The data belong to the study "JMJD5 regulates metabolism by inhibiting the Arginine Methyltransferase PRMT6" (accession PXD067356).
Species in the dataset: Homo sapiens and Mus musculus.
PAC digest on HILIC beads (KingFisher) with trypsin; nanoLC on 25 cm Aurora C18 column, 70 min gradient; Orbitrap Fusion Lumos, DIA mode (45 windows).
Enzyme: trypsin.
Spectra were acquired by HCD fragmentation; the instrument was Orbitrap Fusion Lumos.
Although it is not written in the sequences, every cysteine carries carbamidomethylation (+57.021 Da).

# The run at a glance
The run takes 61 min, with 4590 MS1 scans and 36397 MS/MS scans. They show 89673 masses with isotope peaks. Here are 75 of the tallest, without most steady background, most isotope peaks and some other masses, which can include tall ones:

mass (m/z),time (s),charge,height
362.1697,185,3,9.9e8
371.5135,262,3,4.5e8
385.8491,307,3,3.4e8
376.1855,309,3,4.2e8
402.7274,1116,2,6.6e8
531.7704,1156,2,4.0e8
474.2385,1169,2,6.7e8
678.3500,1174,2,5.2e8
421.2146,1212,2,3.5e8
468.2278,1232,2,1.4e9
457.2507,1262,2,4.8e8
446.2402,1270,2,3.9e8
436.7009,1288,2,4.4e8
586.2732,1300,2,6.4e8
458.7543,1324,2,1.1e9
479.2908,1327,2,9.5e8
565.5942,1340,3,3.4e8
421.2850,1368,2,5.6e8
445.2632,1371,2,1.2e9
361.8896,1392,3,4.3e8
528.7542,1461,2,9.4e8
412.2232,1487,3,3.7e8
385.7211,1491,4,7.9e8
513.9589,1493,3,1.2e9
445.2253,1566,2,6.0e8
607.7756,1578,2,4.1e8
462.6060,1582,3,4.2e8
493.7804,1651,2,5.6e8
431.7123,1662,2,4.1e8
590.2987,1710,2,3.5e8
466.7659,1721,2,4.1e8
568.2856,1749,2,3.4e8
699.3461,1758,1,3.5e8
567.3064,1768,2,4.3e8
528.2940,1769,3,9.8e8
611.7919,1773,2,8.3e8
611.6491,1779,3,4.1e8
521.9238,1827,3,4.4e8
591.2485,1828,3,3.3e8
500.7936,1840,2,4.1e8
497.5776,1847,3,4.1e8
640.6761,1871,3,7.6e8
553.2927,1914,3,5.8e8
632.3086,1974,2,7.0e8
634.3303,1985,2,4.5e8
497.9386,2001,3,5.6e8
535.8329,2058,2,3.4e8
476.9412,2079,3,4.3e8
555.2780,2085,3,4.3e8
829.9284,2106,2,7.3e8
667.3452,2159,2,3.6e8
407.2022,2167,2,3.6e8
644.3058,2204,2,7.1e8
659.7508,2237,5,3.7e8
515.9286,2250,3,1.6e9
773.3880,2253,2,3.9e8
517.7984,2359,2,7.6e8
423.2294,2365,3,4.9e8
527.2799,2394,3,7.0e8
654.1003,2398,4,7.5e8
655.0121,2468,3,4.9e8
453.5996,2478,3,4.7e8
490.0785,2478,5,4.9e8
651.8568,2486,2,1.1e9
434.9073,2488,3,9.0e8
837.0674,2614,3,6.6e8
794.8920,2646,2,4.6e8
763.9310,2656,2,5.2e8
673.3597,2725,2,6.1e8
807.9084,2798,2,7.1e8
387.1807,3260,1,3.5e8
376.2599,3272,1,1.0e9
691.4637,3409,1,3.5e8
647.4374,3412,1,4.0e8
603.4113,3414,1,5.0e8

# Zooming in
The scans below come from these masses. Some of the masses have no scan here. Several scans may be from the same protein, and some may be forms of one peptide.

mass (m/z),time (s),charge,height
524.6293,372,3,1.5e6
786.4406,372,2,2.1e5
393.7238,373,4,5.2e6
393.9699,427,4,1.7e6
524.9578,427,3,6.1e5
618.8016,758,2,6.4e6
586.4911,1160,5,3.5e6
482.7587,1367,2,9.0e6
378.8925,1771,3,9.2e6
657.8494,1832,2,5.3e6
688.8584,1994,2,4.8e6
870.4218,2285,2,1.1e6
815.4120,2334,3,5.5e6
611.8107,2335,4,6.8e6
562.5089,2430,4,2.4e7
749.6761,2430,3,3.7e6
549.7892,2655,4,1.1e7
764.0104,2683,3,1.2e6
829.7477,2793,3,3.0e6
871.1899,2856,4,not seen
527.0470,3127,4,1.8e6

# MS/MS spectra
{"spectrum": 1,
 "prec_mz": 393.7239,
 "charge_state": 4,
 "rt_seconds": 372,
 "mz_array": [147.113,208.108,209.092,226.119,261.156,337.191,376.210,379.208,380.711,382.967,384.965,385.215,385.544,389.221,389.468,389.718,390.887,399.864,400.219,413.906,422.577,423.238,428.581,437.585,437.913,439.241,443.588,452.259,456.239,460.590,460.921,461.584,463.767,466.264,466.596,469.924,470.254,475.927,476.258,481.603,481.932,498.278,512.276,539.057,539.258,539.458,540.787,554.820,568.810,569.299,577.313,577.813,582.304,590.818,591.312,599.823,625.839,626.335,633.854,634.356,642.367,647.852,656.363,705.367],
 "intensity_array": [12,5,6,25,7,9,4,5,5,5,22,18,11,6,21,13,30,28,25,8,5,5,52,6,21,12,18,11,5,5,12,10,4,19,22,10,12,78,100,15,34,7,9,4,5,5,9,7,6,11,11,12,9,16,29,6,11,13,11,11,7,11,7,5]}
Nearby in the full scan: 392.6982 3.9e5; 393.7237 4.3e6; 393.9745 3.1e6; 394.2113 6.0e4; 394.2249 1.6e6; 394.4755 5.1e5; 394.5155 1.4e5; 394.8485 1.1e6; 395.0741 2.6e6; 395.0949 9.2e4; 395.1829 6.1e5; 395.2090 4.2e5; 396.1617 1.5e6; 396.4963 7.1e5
Sequence: GTTRTRPRNGTLNK [very likely]
Assigned peaks:
ion	m/z
y1	147.11
y2	261.16
b6(2+)	337.19
p-18(4+)	389.22
p-17(4+)	389.47
p-17(4+) 13C	389.72
b11(3+)	400.22
b12(3+)	437.91
b8(2+)	463.77
b13(3+)	475.93
b13(3+) 13C	476.26
b9-17(2+)	512.28
b10-17(2+)	540.79
b11-18(2+)	590.82
b11-17(2+)	591.31
b11(2+)	599.82
b12-17(2+)	647.85
b12(2+)	656.36

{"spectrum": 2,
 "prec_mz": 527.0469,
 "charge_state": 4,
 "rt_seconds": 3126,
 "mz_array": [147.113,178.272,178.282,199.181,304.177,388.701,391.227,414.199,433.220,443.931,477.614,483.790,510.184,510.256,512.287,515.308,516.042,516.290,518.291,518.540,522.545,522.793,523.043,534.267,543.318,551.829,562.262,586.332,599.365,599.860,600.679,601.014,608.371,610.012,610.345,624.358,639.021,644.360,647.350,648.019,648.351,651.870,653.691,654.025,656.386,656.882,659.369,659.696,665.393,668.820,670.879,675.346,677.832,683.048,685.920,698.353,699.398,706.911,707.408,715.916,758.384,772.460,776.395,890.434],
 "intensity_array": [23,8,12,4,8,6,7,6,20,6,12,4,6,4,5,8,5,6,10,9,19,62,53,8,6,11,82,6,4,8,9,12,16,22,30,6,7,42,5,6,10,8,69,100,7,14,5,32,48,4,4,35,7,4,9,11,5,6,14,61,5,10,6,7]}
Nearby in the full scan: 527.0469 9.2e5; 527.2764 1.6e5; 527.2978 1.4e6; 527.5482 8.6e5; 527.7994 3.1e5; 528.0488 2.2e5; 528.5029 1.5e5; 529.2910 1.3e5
Sequence: RFEELTNLIRTIRNAMK [near certain]
Assigned peaks:
ion	m/z
y1	147.11
b2	304.18
b6(2+)	388.70
b3	433.22
y11(3+)	443.93
y12(3+)	477.61
y13(3+)	515.31
p-18(4+)	522.55
p-17(4+)	522.79
p-17(4+) 13C	523.04
a4	534.27
y9-17(2+)	543.32
y9(2+)	551.83
b4	562.26
b14(3+)	586.33
y10-18(2+)	599.37
y10-17(2+)	599.86
y10(2+)	608.37
b15(3+)	610.01
b15(3+) 13C	610.35
a5	647.35
b16(3+)	653.69
b16(3+) 13C	654.03
y11-18(2+)	656.39
y11-17(2+)	656.88
y11(2+)	665.39
b5	675.35
y12-18(2+)	706.91
y12-17(2+)	707.41
y12(2+)	715.92
b6-18	758.38
y13(2+)	772.46
b6	776.40
b7	890.43

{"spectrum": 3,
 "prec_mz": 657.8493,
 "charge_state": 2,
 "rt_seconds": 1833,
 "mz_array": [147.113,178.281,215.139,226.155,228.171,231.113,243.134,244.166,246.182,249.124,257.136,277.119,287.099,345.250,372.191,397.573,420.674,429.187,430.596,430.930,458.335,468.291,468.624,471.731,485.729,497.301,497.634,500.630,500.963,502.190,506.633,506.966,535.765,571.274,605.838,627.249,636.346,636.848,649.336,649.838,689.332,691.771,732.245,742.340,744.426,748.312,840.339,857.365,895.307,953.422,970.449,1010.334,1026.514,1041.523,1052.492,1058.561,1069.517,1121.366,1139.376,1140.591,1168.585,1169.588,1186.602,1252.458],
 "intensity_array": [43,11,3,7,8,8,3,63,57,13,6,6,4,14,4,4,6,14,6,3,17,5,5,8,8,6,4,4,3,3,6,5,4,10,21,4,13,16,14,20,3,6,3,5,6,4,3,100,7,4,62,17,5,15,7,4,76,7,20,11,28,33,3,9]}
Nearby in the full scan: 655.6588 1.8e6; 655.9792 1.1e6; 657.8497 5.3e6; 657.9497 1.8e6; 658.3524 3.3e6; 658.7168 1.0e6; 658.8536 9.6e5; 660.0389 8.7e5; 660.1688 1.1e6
Sequence: [Carbamyl]-GRWQGNDIVVK [likely]
Assigned peaks:
ion	m/z
y1	147.11
y2-18	228.17
y2	246.18
b2	257.14
internal GND	287.10
y3	345.25
b7-17(2+)	420.67
b7(2+)	429.19
y4	458.34
b8(2+)	485.73
b4	571.27
p-17(2+)	649.34
p-17(2+) 13C	649.84
b6	742.34
y7	744.43
b7-17	840.34
b7	857.37
b8-17	953.42
b8	970.45
a9	1041.52
b9-17	1052.49
y9	1058.56
b9	1069.52
a10	1140.59
b10	1168.59
b10 13C	1169.59

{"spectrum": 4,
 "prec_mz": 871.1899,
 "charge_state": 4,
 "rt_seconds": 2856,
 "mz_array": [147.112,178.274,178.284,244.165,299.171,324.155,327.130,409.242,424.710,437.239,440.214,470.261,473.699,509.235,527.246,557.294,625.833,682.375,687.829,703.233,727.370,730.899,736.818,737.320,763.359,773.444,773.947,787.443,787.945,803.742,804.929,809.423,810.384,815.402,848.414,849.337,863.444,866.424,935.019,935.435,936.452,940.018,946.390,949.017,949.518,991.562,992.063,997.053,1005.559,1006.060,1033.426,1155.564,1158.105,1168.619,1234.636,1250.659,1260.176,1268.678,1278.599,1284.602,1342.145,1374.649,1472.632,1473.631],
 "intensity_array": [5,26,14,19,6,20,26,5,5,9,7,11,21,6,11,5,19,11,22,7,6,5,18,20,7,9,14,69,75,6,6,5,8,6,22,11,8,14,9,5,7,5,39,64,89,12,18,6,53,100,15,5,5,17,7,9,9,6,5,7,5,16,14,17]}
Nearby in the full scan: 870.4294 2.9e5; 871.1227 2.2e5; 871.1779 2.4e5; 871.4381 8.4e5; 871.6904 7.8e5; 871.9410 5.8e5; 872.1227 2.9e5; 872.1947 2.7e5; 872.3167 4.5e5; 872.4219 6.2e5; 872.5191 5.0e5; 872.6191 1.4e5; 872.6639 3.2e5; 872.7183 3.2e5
Sequence: EQRTRHLLTDLPLPPELPGGDLSPPDS[Phospho]PEPK [toss-up]
Assigned peaks:
ion	m/z
y1	147.11
y2	244.17
internal PPE	324.16
internal PGGD	327.13
y8-98(2+)	424.71
internal LPPE	437.24
internal PGGDL	440.21
y4	470.26
y8(2+)	473.70
internal PGGDLS	527.25
b10(2+)	625.83
b11(2+)	682.38
y14-98(2+)	687.83
internal PPDS[Phospho]PE	703.23
b12(2+)	730.90
y14(2+)	736.82
y14(2+) 13C	737.32
b13(2+)	787.44
b13(2+) 13C	787.95
y8-98	848.41
y7	849.34
b16-18(2+)	940.02
y8	946.39
b16(2+)	949.02
b16(2+) 13C	949.52
b17-17(2+)	997.05
b17(2+)	1005.56
b17(2+) 13C	1006.06
y9	1033.43
b21(2+)	1168.62
b10	1250.66
b23-17(2+)	1260.18
b23(2+)	1268.68
y14-98	1374.65
y14	1472.63
y14 13C	1473.63

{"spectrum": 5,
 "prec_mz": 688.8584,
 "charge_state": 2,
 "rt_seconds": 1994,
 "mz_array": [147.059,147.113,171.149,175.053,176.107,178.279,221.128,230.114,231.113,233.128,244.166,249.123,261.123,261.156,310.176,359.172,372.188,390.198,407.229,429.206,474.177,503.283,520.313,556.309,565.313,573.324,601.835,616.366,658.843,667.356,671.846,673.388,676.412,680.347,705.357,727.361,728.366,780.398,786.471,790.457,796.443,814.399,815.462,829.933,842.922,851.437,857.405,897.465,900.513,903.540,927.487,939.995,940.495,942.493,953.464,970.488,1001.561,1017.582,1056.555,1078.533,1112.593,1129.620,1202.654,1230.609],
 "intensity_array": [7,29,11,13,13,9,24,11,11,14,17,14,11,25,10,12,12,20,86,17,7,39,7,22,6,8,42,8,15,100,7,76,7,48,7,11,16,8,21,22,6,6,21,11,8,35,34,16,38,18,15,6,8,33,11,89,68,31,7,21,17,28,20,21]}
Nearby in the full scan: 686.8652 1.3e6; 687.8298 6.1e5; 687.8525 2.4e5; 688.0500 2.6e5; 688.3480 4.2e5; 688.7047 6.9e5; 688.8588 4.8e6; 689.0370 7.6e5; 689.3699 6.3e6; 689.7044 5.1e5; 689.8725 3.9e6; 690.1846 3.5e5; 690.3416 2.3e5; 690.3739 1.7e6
Sequence: [Carbamyl]-MGQNLNRIPYK [very likely]
Assigned peaks:
ion	m/z
a1	147.06
y1	147.11
b1	175.05
internal PY-28	233.13
internal PY	261.12
y2	310.18
y3-17	390.20
y3	407.23
b7(2+)	429.21
b4	474.18
y4-17	503.28
y4	520.31
y9(2+)	573.32
y10(2+)	601.84
y5	676.41
p-17(2+)	680.35
y6	790.46
b7	857.41
y7	903.54
a8	942.49
b8-17	953.46
b8	970.49
y8	1017.58
y10	1202.65
b10	1230.61

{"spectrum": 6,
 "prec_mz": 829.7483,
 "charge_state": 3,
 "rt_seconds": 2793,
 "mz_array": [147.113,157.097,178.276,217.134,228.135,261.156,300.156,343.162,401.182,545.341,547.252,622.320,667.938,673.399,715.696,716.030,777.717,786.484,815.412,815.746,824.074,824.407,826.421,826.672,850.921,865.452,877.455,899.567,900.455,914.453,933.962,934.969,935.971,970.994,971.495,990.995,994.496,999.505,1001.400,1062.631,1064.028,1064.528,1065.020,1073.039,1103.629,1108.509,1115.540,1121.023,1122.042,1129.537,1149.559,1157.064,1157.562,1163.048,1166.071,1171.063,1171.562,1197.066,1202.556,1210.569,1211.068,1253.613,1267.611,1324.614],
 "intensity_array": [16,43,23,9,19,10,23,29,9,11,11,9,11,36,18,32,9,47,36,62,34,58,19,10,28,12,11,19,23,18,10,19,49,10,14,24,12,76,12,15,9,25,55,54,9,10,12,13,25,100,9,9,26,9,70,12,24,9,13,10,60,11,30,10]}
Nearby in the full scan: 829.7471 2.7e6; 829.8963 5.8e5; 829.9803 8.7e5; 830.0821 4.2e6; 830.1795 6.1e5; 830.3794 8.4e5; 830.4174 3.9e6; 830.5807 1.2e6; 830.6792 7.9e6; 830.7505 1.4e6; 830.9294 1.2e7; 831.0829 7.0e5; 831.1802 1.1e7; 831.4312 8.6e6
Sequence: [Carbamyl]-LADFGLARLYNSEESRPYTNK [very likely]
Assigned peaks:
ion	m/z
y1	147.11
b1	157.10
b2	228.14
y2	261.16
b3	343.16
b5	547.25
y5	622.32
y18(3+)	715.70
y18(3+) 13C	716.03
y20(3+)	777.72
p-17(3+)	824.07
p-17(3+) 13C	824.41
y7	865.45
y15(2+)	914.45
y16(2+)	970.99
y16(2+) 13C	971.50
y17-17(2+)	991.00
y8	994.50
y17(2+)	999.51
y18-18(2+)	1064.03
y18-17(2+)	1064.53
y18(2+)	1073.04
y19-17(2+)	1122.04
y20-18(2+)	1157.06
y20-17(2+)	1157.56
y20(2+)	1166.07
b20(2+)	1171.06
b20(2+) 13C	1171.56
y10	1210.57
y11	1324.61

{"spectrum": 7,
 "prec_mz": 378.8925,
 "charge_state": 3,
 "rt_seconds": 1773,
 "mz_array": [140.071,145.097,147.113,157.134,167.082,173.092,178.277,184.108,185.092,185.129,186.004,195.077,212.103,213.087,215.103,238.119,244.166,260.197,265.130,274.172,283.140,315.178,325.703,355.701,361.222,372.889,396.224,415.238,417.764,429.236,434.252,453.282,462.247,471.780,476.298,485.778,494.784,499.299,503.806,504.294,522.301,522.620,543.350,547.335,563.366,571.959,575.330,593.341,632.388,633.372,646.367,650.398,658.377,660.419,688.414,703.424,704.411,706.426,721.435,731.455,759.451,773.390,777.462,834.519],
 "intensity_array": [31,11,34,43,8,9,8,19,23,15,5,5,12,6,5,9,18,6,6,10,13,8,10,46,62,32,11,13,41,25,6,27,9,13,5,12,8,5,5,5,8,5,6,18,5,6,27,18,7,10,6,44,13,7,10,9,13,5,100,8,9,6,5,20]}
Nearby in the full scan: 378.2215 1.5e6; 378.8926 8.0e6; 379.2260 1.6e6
Sequence: QTALASRFLK [near certain]
Assigned peaks:
ion	m/z
internal TA-28	145.10
y1	147.11
internal AL-28	157.13
internal TA	173.09
internal AL	185.13
b2-18	212.10
b2-17	213.09
y2	260.20
b3-18	283.14
internal ASR	315.18
y5(2+)	325.70
b7-18(2+)	355.70
y6(2+)	361.22
p-18(3+)	372.89
b4-18	396.22
y7(2+)	417.76
b8-18(2+)	429.24
y8(2+)	453.28
internal ASRF	462.25
b9-18(2+)	485.78
b9(2+)	494.78
y9(2+)	503.81
internal SRFL	504.29
y4	563.37
y5-18	632.39
y5-17	633.37
y5	650.40
y6-18	703.42
y6-17	704.41
y6	721.44
y7	834.52

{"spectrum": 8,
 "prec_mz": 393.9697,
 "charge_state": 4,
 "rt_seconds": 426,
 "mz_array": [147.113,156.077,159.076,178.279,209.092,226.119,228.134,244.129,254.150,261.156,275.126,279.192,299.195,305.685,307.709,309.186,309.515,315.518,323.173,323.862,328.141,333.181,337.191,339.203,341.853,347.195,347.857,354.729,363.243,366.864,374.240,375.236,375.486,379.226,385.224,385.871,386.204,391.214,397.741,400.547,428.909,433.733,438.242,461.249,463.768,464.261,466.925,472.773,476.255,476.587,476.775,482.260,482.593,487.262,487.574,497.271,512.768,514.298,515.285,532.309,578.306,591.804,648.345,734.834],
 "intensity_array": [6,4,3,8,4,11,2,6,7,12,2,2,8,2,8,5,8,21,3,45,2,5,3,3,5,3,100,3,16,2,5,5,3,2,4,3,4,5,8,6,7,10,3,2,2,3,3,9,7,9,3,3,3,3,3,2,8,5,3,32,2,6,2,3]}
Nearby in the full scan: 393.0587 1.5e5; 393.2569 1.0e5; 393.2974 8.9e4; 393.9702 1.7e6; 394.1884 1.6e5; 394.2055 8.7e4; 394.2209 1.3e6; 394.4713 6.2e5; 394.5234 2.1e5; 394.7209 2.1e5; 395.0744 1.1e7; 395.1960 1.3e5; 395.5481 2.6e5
Against scan 1, this peptide measures about 0.98 Da heavier. Recurring here: that scan's b6(2+), b8(2+), y1 and y2. Moved by the same mass, divided by the ion's charge: that scan's b11(3+) to 400.55, b12(3+) to 438.24, b13(3+) to 476.26.
Sequence: GTTRTRPRN[Deamidated]GTLNK [very likely]; or GTTRTRPR[Deamidated]NGTLNK [long shot]
Assigned peaks, assuming the first:
ion	m/z
y1	147.11
b2	159.08
internal LN	228.13
y2-17	244.13
y2	261.16
b8(3+)	309.52
b6(2+)	337.19
b9(3+)	347.86
b10(3+)	366.86
y3	374.24
internal GTLN	386.20
b11(3+)	400.55
b12(3+)	438.24
b8(2+)	463.77
b13(3+)	476.26
b13(3+) 13C	476.59
b9-17(2+)	512.77
y5-18	514.30
y5-17	515.29
y5	532.31
b11-17(2+)	591.80
b12-17(2+)	648.35

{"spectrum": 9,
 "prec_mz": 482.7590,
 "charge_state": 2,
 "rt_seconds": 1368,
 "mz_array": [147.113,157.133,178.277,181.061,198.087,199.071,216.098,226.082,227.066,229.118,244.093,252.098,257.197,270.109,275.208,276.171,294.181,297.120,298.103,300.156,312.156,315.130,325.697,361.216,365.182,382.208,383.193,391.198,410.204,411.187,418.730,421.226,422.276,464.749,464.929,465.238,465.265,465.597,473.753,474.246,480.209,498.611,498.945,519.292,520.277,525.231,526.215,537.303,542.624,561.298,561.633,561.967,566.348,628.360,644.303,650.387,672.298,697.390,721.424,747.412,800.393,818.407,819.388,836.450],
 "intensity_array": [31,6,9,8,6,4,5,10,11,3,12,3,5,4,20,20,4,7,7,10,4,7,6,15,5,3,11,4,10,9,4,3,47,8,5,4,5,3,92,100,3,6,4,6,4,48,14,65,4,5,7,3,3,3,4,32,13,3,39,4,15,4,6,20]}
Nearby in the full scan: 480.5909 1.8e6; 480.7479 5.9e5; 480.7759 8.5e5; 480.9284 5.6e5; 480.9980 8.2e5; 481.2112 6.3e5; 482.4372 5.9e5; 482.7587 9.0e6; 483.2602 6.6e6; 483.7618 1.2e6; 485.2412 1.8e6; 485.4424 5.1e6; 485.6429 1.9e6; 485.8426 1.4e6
Sequence: QDALDFKK [near certain]
Assigned peaks:
ion	m/z
y1	147.11
a2	216.10
b2-18	226.08
b2-17	227.07
internal LD	229.12
b2	244.09
y2-18	257.20
y2	275.21
internal FK	276.17
b3-18	297.12
b3-17	298.10
internal DAL	300.16
b3	315.13
y5(2+)	325.70
y6(2+)	361.22
internal DFK	391.20
b4-18	410.20
b4-17	411.19
y7(2+)	418.73
y3	422.28
p-18(2+)	473.75
p-17(2+)	474.25
y4-18	519.29
y4-17	520.28
b5-18	525.23
b5-17	526.22
y4	537.30
y5	650.39
b6-18	672.30
y6	721.42
b7-18	800.39
b7	818.41
y7	836.45

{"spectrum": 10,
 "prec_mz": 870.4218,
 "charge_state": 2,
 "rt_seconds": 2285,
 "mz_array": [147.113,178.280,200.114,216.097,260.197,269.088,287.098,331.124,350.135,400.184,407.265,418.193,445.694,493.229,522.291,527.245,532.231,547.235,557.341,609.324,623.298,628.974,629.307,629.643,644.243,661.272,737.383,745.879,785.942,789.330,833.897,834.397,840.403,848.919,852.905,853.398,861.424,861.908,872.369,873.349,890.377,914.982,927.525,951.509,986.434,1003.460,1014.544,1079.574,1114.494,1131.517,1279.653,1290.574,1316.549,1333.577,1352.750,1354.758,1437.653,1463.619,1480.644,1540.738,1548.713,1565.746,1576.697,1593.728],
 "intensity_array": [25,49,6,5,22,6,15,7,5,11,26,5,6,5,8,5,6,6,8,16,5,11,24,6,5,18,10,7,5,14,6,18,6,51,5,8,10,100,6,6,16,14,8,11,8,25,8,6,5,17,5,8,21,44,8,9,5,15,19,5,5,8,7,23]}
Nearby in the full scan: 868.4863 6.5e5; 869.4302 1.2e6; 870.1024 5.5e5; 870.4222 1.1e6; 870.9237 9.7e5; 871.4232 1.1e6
Sequence: [Carbamyl]-RCTAEQTLQSDFLK [very likely]
Assigned peaks:
ion	m/z
y1	147.11
b1	200.11
internal QS	216.10
y2	260.20
internal QSD	331.12
internal SDF	350.14
y3	407.27
b7(2+)	445.69
b8-18(2+)	493.23
y4	522.29
b4	532.23
y5	609.32
b5-17	644.24
b5	661.27
y6	737.38
b6	789.33
p-18(2+)	861.42
p-17(2+)	861.91
b7-18	872.37
b7-17	873.35
b7	890.38
y8	951.51
b8-17	986.43
b8	1003.46
y9	1079.57
b9-17	1114.49
b9	1131.52
y11	1279.65
b11-17	1316.55
b11	1333.58
b12-17	1463.62
b12	1480.64
y13	1540.74
a13	1565.75
b13-17	1576.70
b13	1593.73

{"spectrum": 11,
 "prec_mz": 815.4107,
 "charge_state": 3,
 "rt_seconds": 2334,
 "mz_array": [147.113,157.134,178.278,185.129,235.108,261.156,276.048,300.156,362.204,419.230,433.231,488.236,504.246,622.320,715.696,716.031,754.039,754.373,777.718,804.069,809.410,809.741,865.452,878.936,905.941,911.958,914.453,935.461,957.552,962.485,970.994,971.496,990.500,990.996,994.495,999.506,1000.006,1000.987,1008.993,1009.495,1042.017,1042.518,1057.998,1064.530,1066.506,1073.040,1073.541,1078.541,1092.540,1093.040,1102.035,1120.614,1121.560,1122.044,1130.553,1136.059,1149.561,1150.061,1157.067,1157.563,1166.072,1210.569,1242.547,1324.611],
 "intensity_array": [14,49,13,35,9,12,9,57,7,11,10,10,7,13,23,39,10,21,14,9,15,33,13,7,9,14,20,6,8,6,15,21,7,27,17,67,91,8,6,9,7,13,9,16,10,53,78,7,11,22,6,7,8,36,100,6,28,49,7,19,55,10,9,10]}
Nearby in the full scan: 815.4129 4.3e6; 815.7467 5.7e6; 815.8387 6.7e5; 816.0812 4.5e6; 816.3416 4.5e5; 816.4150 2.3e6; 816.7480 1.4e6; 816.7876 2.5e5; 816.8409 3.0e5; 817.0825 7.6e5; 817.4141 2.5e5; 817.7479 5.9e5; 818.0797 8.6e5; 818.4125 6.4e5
Against scan 6, the neutral mass is about 43.01 Da lighter. The peaks in common include that scan's y11, y15(2+), y16(2+), y17(2+), y18(2+), y18(3+), y20(2+) and y20(3+). Moved by the same mass, divided by the ion's charge: that scan's b3 to 300.16, b5 to 504.25, b20(2+) to 1149.56.
Sequence: LADFGLARLYNSEESRPYTNK [near certain]
Assigned peaks:
ion	m/z
y1	147.11
a2	157.13
b2	185.13
y2	261.16
b3	300.16
y3	362.20
y7(2+)	433.23
b5	504.25
y5	622.32
y18(3+)	715.70
y18(3+) 13C	716.03
y19(3+)	754.04
y19(3+) 13C	754.37
y20(3+)	777.72
p-18(3+)	809.41
p-17(3+)	809.74
y7	865.45
y14(2+)	878.94
y15-17(2+)	905.94
b16(2+)	911.96
y15(2+)	914.45
b9	957.55
y16-17(2+)	962.49
y16(2+)	970.99
y16(2+) 13C	971.50
y17-18(2+)	990.50
y17-17(2+)	991.00
y8	994.50
y17(2+)	999.51
y17(2+) 13C	1000.01
b18(2+)	1042.02
b18(2+) 13C	1042.52
y18-17(2+)	1064.53
y18(2+)	1073.04
y18(2+) 13C	1073.54
b19(2+)	1092.54
b19(2+) 13C	1093.04
b10	1120.61
y19-17(2+)	1122.04
y19(2+)	1130.55
b20(2+)	1149.56
b20(2+) 13C	1150.06
y20-18(2+)	1157.07
y20-17(2+)	1157.56
y20(2+)	1166.07
y10	1210.57
y11	1324.61

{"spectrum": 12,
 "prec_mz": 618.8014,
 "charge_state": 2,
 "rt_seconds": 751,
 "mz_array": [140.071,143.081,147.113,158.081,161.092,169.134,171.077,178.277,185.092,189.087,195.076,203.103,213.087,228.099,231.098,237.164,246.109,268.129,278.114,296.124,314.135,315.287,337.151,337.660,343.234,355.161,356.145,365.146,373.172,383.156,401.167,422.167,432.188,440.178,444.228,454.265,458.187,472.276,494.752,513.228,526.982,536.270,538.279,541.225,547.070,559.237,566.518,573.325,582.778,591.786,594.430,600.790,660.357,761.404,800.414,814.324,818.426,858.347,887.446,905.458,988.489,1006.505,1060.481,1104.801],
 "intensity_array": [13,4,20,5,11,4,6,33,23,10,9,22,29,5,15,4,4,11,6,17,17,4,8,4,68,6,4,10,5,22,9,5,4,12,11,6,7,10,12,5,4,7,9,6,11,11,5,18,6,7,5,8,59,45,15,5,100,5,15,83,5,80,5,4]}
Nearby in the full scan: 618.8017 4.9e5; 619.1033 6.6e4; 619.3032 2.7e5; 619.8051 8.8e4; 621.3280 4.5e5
Sequence: ETTSGTSTEPVK [near certain]
Assigned peaks:
ion	m/z
y1	147.11
internal TS-28	161.09
internal TS-18	171.08
internal TS	189.09
a2	203.10
b2-18	213.09
internal TSG-18	228.10
b2	231.10
internal TSG	246.11
b3-18	314.14
y3	343.23
b4-18	401.17
y9-18(2+)	444.23
y4-18	454.27
b5-18	458.19
y4	472.28
y10-18(2+)	494.75
b6-18	559.24
y5	573.33
y6	660.36
y7	761.40
y8-18	800.41
y8	818.43
y9-18	887.45
y9	905.46
y10-18	988.49
y10	1006.51

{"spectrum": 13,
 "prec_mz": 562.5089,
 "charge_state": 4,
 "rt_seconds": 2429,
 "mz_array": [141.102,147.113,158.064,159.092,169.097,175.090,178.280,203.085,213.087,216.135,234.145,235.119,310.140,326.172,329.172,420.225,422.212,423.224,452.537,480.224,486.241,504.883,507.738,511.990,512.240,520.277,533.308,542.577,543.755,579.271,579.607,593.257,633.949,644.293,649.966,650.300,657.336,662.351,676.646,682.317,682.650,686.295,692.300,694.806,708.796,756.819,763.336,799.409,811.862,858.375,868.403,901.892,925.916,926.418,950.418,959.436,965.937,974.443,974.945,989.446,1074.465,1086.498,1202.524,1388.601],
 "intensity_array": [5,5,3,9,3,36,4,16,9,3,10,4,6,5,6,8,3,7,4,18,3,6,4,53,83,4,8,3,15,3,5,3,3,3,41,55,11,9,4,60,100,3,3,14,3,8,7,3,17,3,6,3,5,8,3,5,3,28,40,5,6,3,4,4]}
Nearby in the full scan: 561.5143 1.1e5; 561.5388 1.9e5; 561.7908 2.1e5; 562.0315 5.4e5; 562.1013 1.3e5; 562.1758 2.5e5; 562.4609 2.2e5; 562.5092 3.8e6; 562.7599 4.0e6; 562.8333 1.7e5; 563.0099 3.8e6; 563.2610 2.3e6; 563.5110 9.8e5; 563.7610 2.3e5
Sequence: MAPPDLPHWQDCHELWSK [near certain]
Assigned peaks:
ion	m/z
internal AP-28	141.10
y1	147.11
imm W	159.09
internal AP	169.10
a2	175.09
b2	203.09
internal PD	213.09
y2-18	216.14
y2	234.15
internal PH	235.12
internal PPD	310.14
internal PDL	326.17
y3	420.23
internal PPDL	423.22
y7(2+)	480.22
y16(4+)	511.99
y16(4+) 13C	512.24
internal PPDLP	520.28
y4	533.31
y13(3+)	579.27
y13(3+) 13C	579.61
y9-17(2+)	593.26
y15(3+)	649.97
y15(3+) 13C	650.30
internal PPDLPH	657.34
y5	662.35
y16(3+)	682.32
y16(3+) 13C	682.65
y10-17(2+)	686.30
y10(2+)	694.81
y11(2+)	763.34
y6	799.41
y12(2+)	811.86
y13(2+)	868.40
y14(2+)	925.92
y14(2+) 13C	926.42
y7	959.44
y15-17(2+)	965.94
y15(2+)	974.44
y15(2+) 13C	974.95
y8	1074.47
y9	1202.52
y10	1388.60

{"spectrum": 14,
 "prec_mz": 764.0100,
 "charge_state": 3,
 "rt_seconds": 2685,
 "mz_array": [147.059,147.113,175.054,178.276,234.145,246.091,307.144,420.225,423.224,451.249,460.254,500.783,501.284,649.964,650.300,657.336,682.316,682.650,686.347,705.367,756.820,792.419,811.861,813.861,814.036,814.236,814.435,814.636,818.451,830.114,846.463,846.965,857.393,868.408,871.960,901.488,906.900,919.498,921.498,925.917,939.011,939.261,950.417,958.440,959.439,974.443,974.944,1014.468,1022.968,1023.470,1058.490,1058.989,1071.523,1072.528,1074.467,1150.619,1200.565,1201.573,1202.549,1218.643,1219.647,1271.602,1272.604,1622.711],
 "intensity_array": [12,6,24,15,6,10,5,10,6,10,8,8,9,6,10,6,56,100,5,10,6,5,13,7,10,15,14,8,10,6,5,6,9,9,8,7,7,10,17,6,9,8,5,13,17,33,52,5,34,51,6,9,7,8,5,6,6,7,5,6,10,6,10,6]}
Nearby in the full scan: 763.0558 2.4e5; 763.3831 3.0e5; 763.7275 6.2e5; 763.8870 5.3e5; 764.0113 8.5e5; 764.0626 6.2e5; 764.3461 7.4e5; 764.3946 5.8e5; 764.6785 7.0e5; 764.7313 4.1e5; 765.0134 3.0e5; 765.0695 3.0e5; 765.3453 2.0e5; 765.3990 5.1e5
Against scan 13, the neutral mass is about 43.00 Da heavier. Recurring here: scan 13's y7, y8, y12(2+), y13(2+), y14(2+), y15(2+), y15(3+) and y16(3+). Shifted by that mass: scan 13's b2 to 246.09.
Sequence: [Carbamyl]-MAPPDLPHWQDCHELWSK [very likely]
Assigned peaks:
ion	m/z
a1	147.06
y1	147.11
b1	175.05
y2	234.15
b2	246.09
y3	420.23
internal PPDL	423.22
y15(3+)	649.96
b6-18	650.30
internal PPDLPH	657.34
y16(3+)	682.32
y16(3+) 13C	682.65
y12(2+)	811.86
y13(2+)	868.41
y14(2+)	925.92
y7	959.44
y15(2+)	974.44
y15(2+) 13C	974.94
y16-17(2+)	1014.47
y16(2+)	1022.97
y16(2+) 13C	1023.47
y17(2+)	1058.49
y17(2+) 13C	1058.99
y8	1074.47
y12	1622.71

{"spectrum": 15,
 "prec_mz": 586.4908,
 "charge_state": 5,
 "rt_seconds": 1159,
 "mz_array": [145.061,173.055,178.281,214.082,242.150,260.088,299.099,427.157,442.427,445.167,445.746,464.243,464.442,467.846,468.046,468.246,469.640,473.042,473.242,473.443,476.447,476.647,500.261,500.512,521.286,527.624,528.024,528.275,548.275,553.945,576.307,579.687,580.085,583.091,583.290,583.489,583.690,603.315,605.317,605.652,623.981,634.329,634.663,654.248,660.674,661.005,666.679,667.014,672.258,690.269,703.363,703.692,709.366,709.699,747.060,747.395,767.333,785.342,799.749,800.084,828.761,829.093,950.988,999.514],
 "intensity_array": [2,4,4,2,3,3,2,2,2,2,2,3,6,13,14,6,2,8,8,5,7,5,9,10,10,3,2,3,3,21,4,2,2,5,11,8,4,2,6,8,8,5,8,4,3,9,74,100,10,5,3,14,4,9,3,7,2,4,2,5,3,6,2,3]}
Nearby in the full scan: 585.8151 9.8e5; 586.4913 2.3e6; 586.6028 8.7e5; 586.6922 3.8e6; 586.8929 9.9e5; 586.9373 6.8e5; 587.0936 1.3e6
Sequence: DGSGGASGTLQPSSGGGSSNSRERHRLVSK [very likely]
Assigned peaks:
ion	m/z
a2	145.06
b2	173.06
b3	260.09
b4-18	299.10
b6-18	427.16
b6	445.17
y16(3+)	576.31
p-17(5+)	583.09
p-17(5+) 13C	583.29
p-17(5+) 13C2	583.49
p-17(5+) 13C3	583.69
y17(3+)	605.32
y17(3+) 13C	605.65
y18(3+)	634.33
y18(3+) 13C	634.66
y19(3+)	666.68
y19(3+) 13C	667.01
b9-18	672.26
b9	690.27
y20(3+)	709.37
y20(3+) 13C	709.70
y21(3+)	747.06
y21(3+) 13C	747.40
b10-18	785.34
y23(3+)	799.75
y23(3+) 13C	800.08
y24(3+)	828.76
y24(3+) 13C	829.09
y18(2+)	950.99
y19(2+)	999.51

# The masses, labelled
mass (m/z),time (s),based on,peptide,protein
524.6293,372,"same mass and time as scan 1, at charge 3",GTTRTRPRNGTLNK,ILK
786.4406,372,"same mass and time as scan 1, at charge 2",GTTRTRPRNGTLNK,ILK
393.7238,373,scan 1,GTTRTRPRNGTLNK,ILK
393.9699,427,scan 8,GTTRTRPRN[Deamidated]GTLNK (site uncertain),ILK
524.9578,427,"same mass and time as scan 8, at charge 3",GTTRTRPRN[Deamidated]GTLNK (site uncertain),ILK
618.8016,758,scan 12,ETTSGTSTEPVK,CDK12
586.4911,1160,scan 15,DGSGGASGTLQPSSGGGSSNSRERHRLVSK,CDK12
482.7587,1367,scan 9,QDALDFKK,CDK12
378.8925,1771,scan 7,QTALASRFLK,EIF3CL (or a close relative)
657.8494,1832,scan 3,[Carbamyl]-GRWQGNDIVVK (uncertain),"ILK, if the peptide is right"
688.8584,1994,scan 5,[Carbamyl]-MGQNLNRIPYK,ILK
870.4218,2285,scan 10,[Carbamyl]-RCTAEQTLQSDFLK,CDK12
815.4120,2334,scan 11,LADFGLARLYNSEESRPYTNK,CDK12
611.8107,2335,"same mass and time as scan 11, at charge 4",LADFGLARLYNSEESRPYTNK,CDK12
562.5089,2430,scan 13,MAPPDLPHWQDCHELWSK,CDK12
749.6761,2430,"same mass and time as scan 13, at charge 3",MAPPDLPHWQDCHELWSK,CDK12
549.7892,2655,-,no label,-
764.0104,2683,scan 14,[Carbamyl]-MAPPDLPHWQDCHELWSK,CDK12
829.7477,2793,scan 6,[Carbamyl]-LADFGLARLYNSEESRPYTNK,CDK12
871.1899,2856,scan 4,EQRTRHLLTDLPLPPELPGGDLSPPDS[Phospho]PEPK (uncertain),"CDK12, if the peptide is right"
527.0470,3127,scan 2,RFEELTNLIRTIRNAMK,EIF3CL (or a close relative)

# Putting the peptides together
- Scans 1, 5 and 8: 2 peptides of Scaffold protein ILK (ILK, Q13418). These scans cover residues 155-165 and 171-184 of its 452 residues. Scan 3 may belong here too.
- Scans 2 and 7: 2 peptides of Eukaryotic translation initiation factor 3 subunit C-like protein (EIF3CL, B5ME19). These scans cover residues 56-72 and 249-258 of its 914 residues. Each could also come from a close relative.
- Scans 6, 9, 10, 11, 12, 13, 14 and 15: 6 peptides of Cyclin-dependent kinase 12 (CDK12, Q9NYV4). These scans cover residues 12-41, 797-804, 875-895, 1008-1021, 1028-1045 and 1069-1080 of its 1490 residues. Scan 4 may belong here too.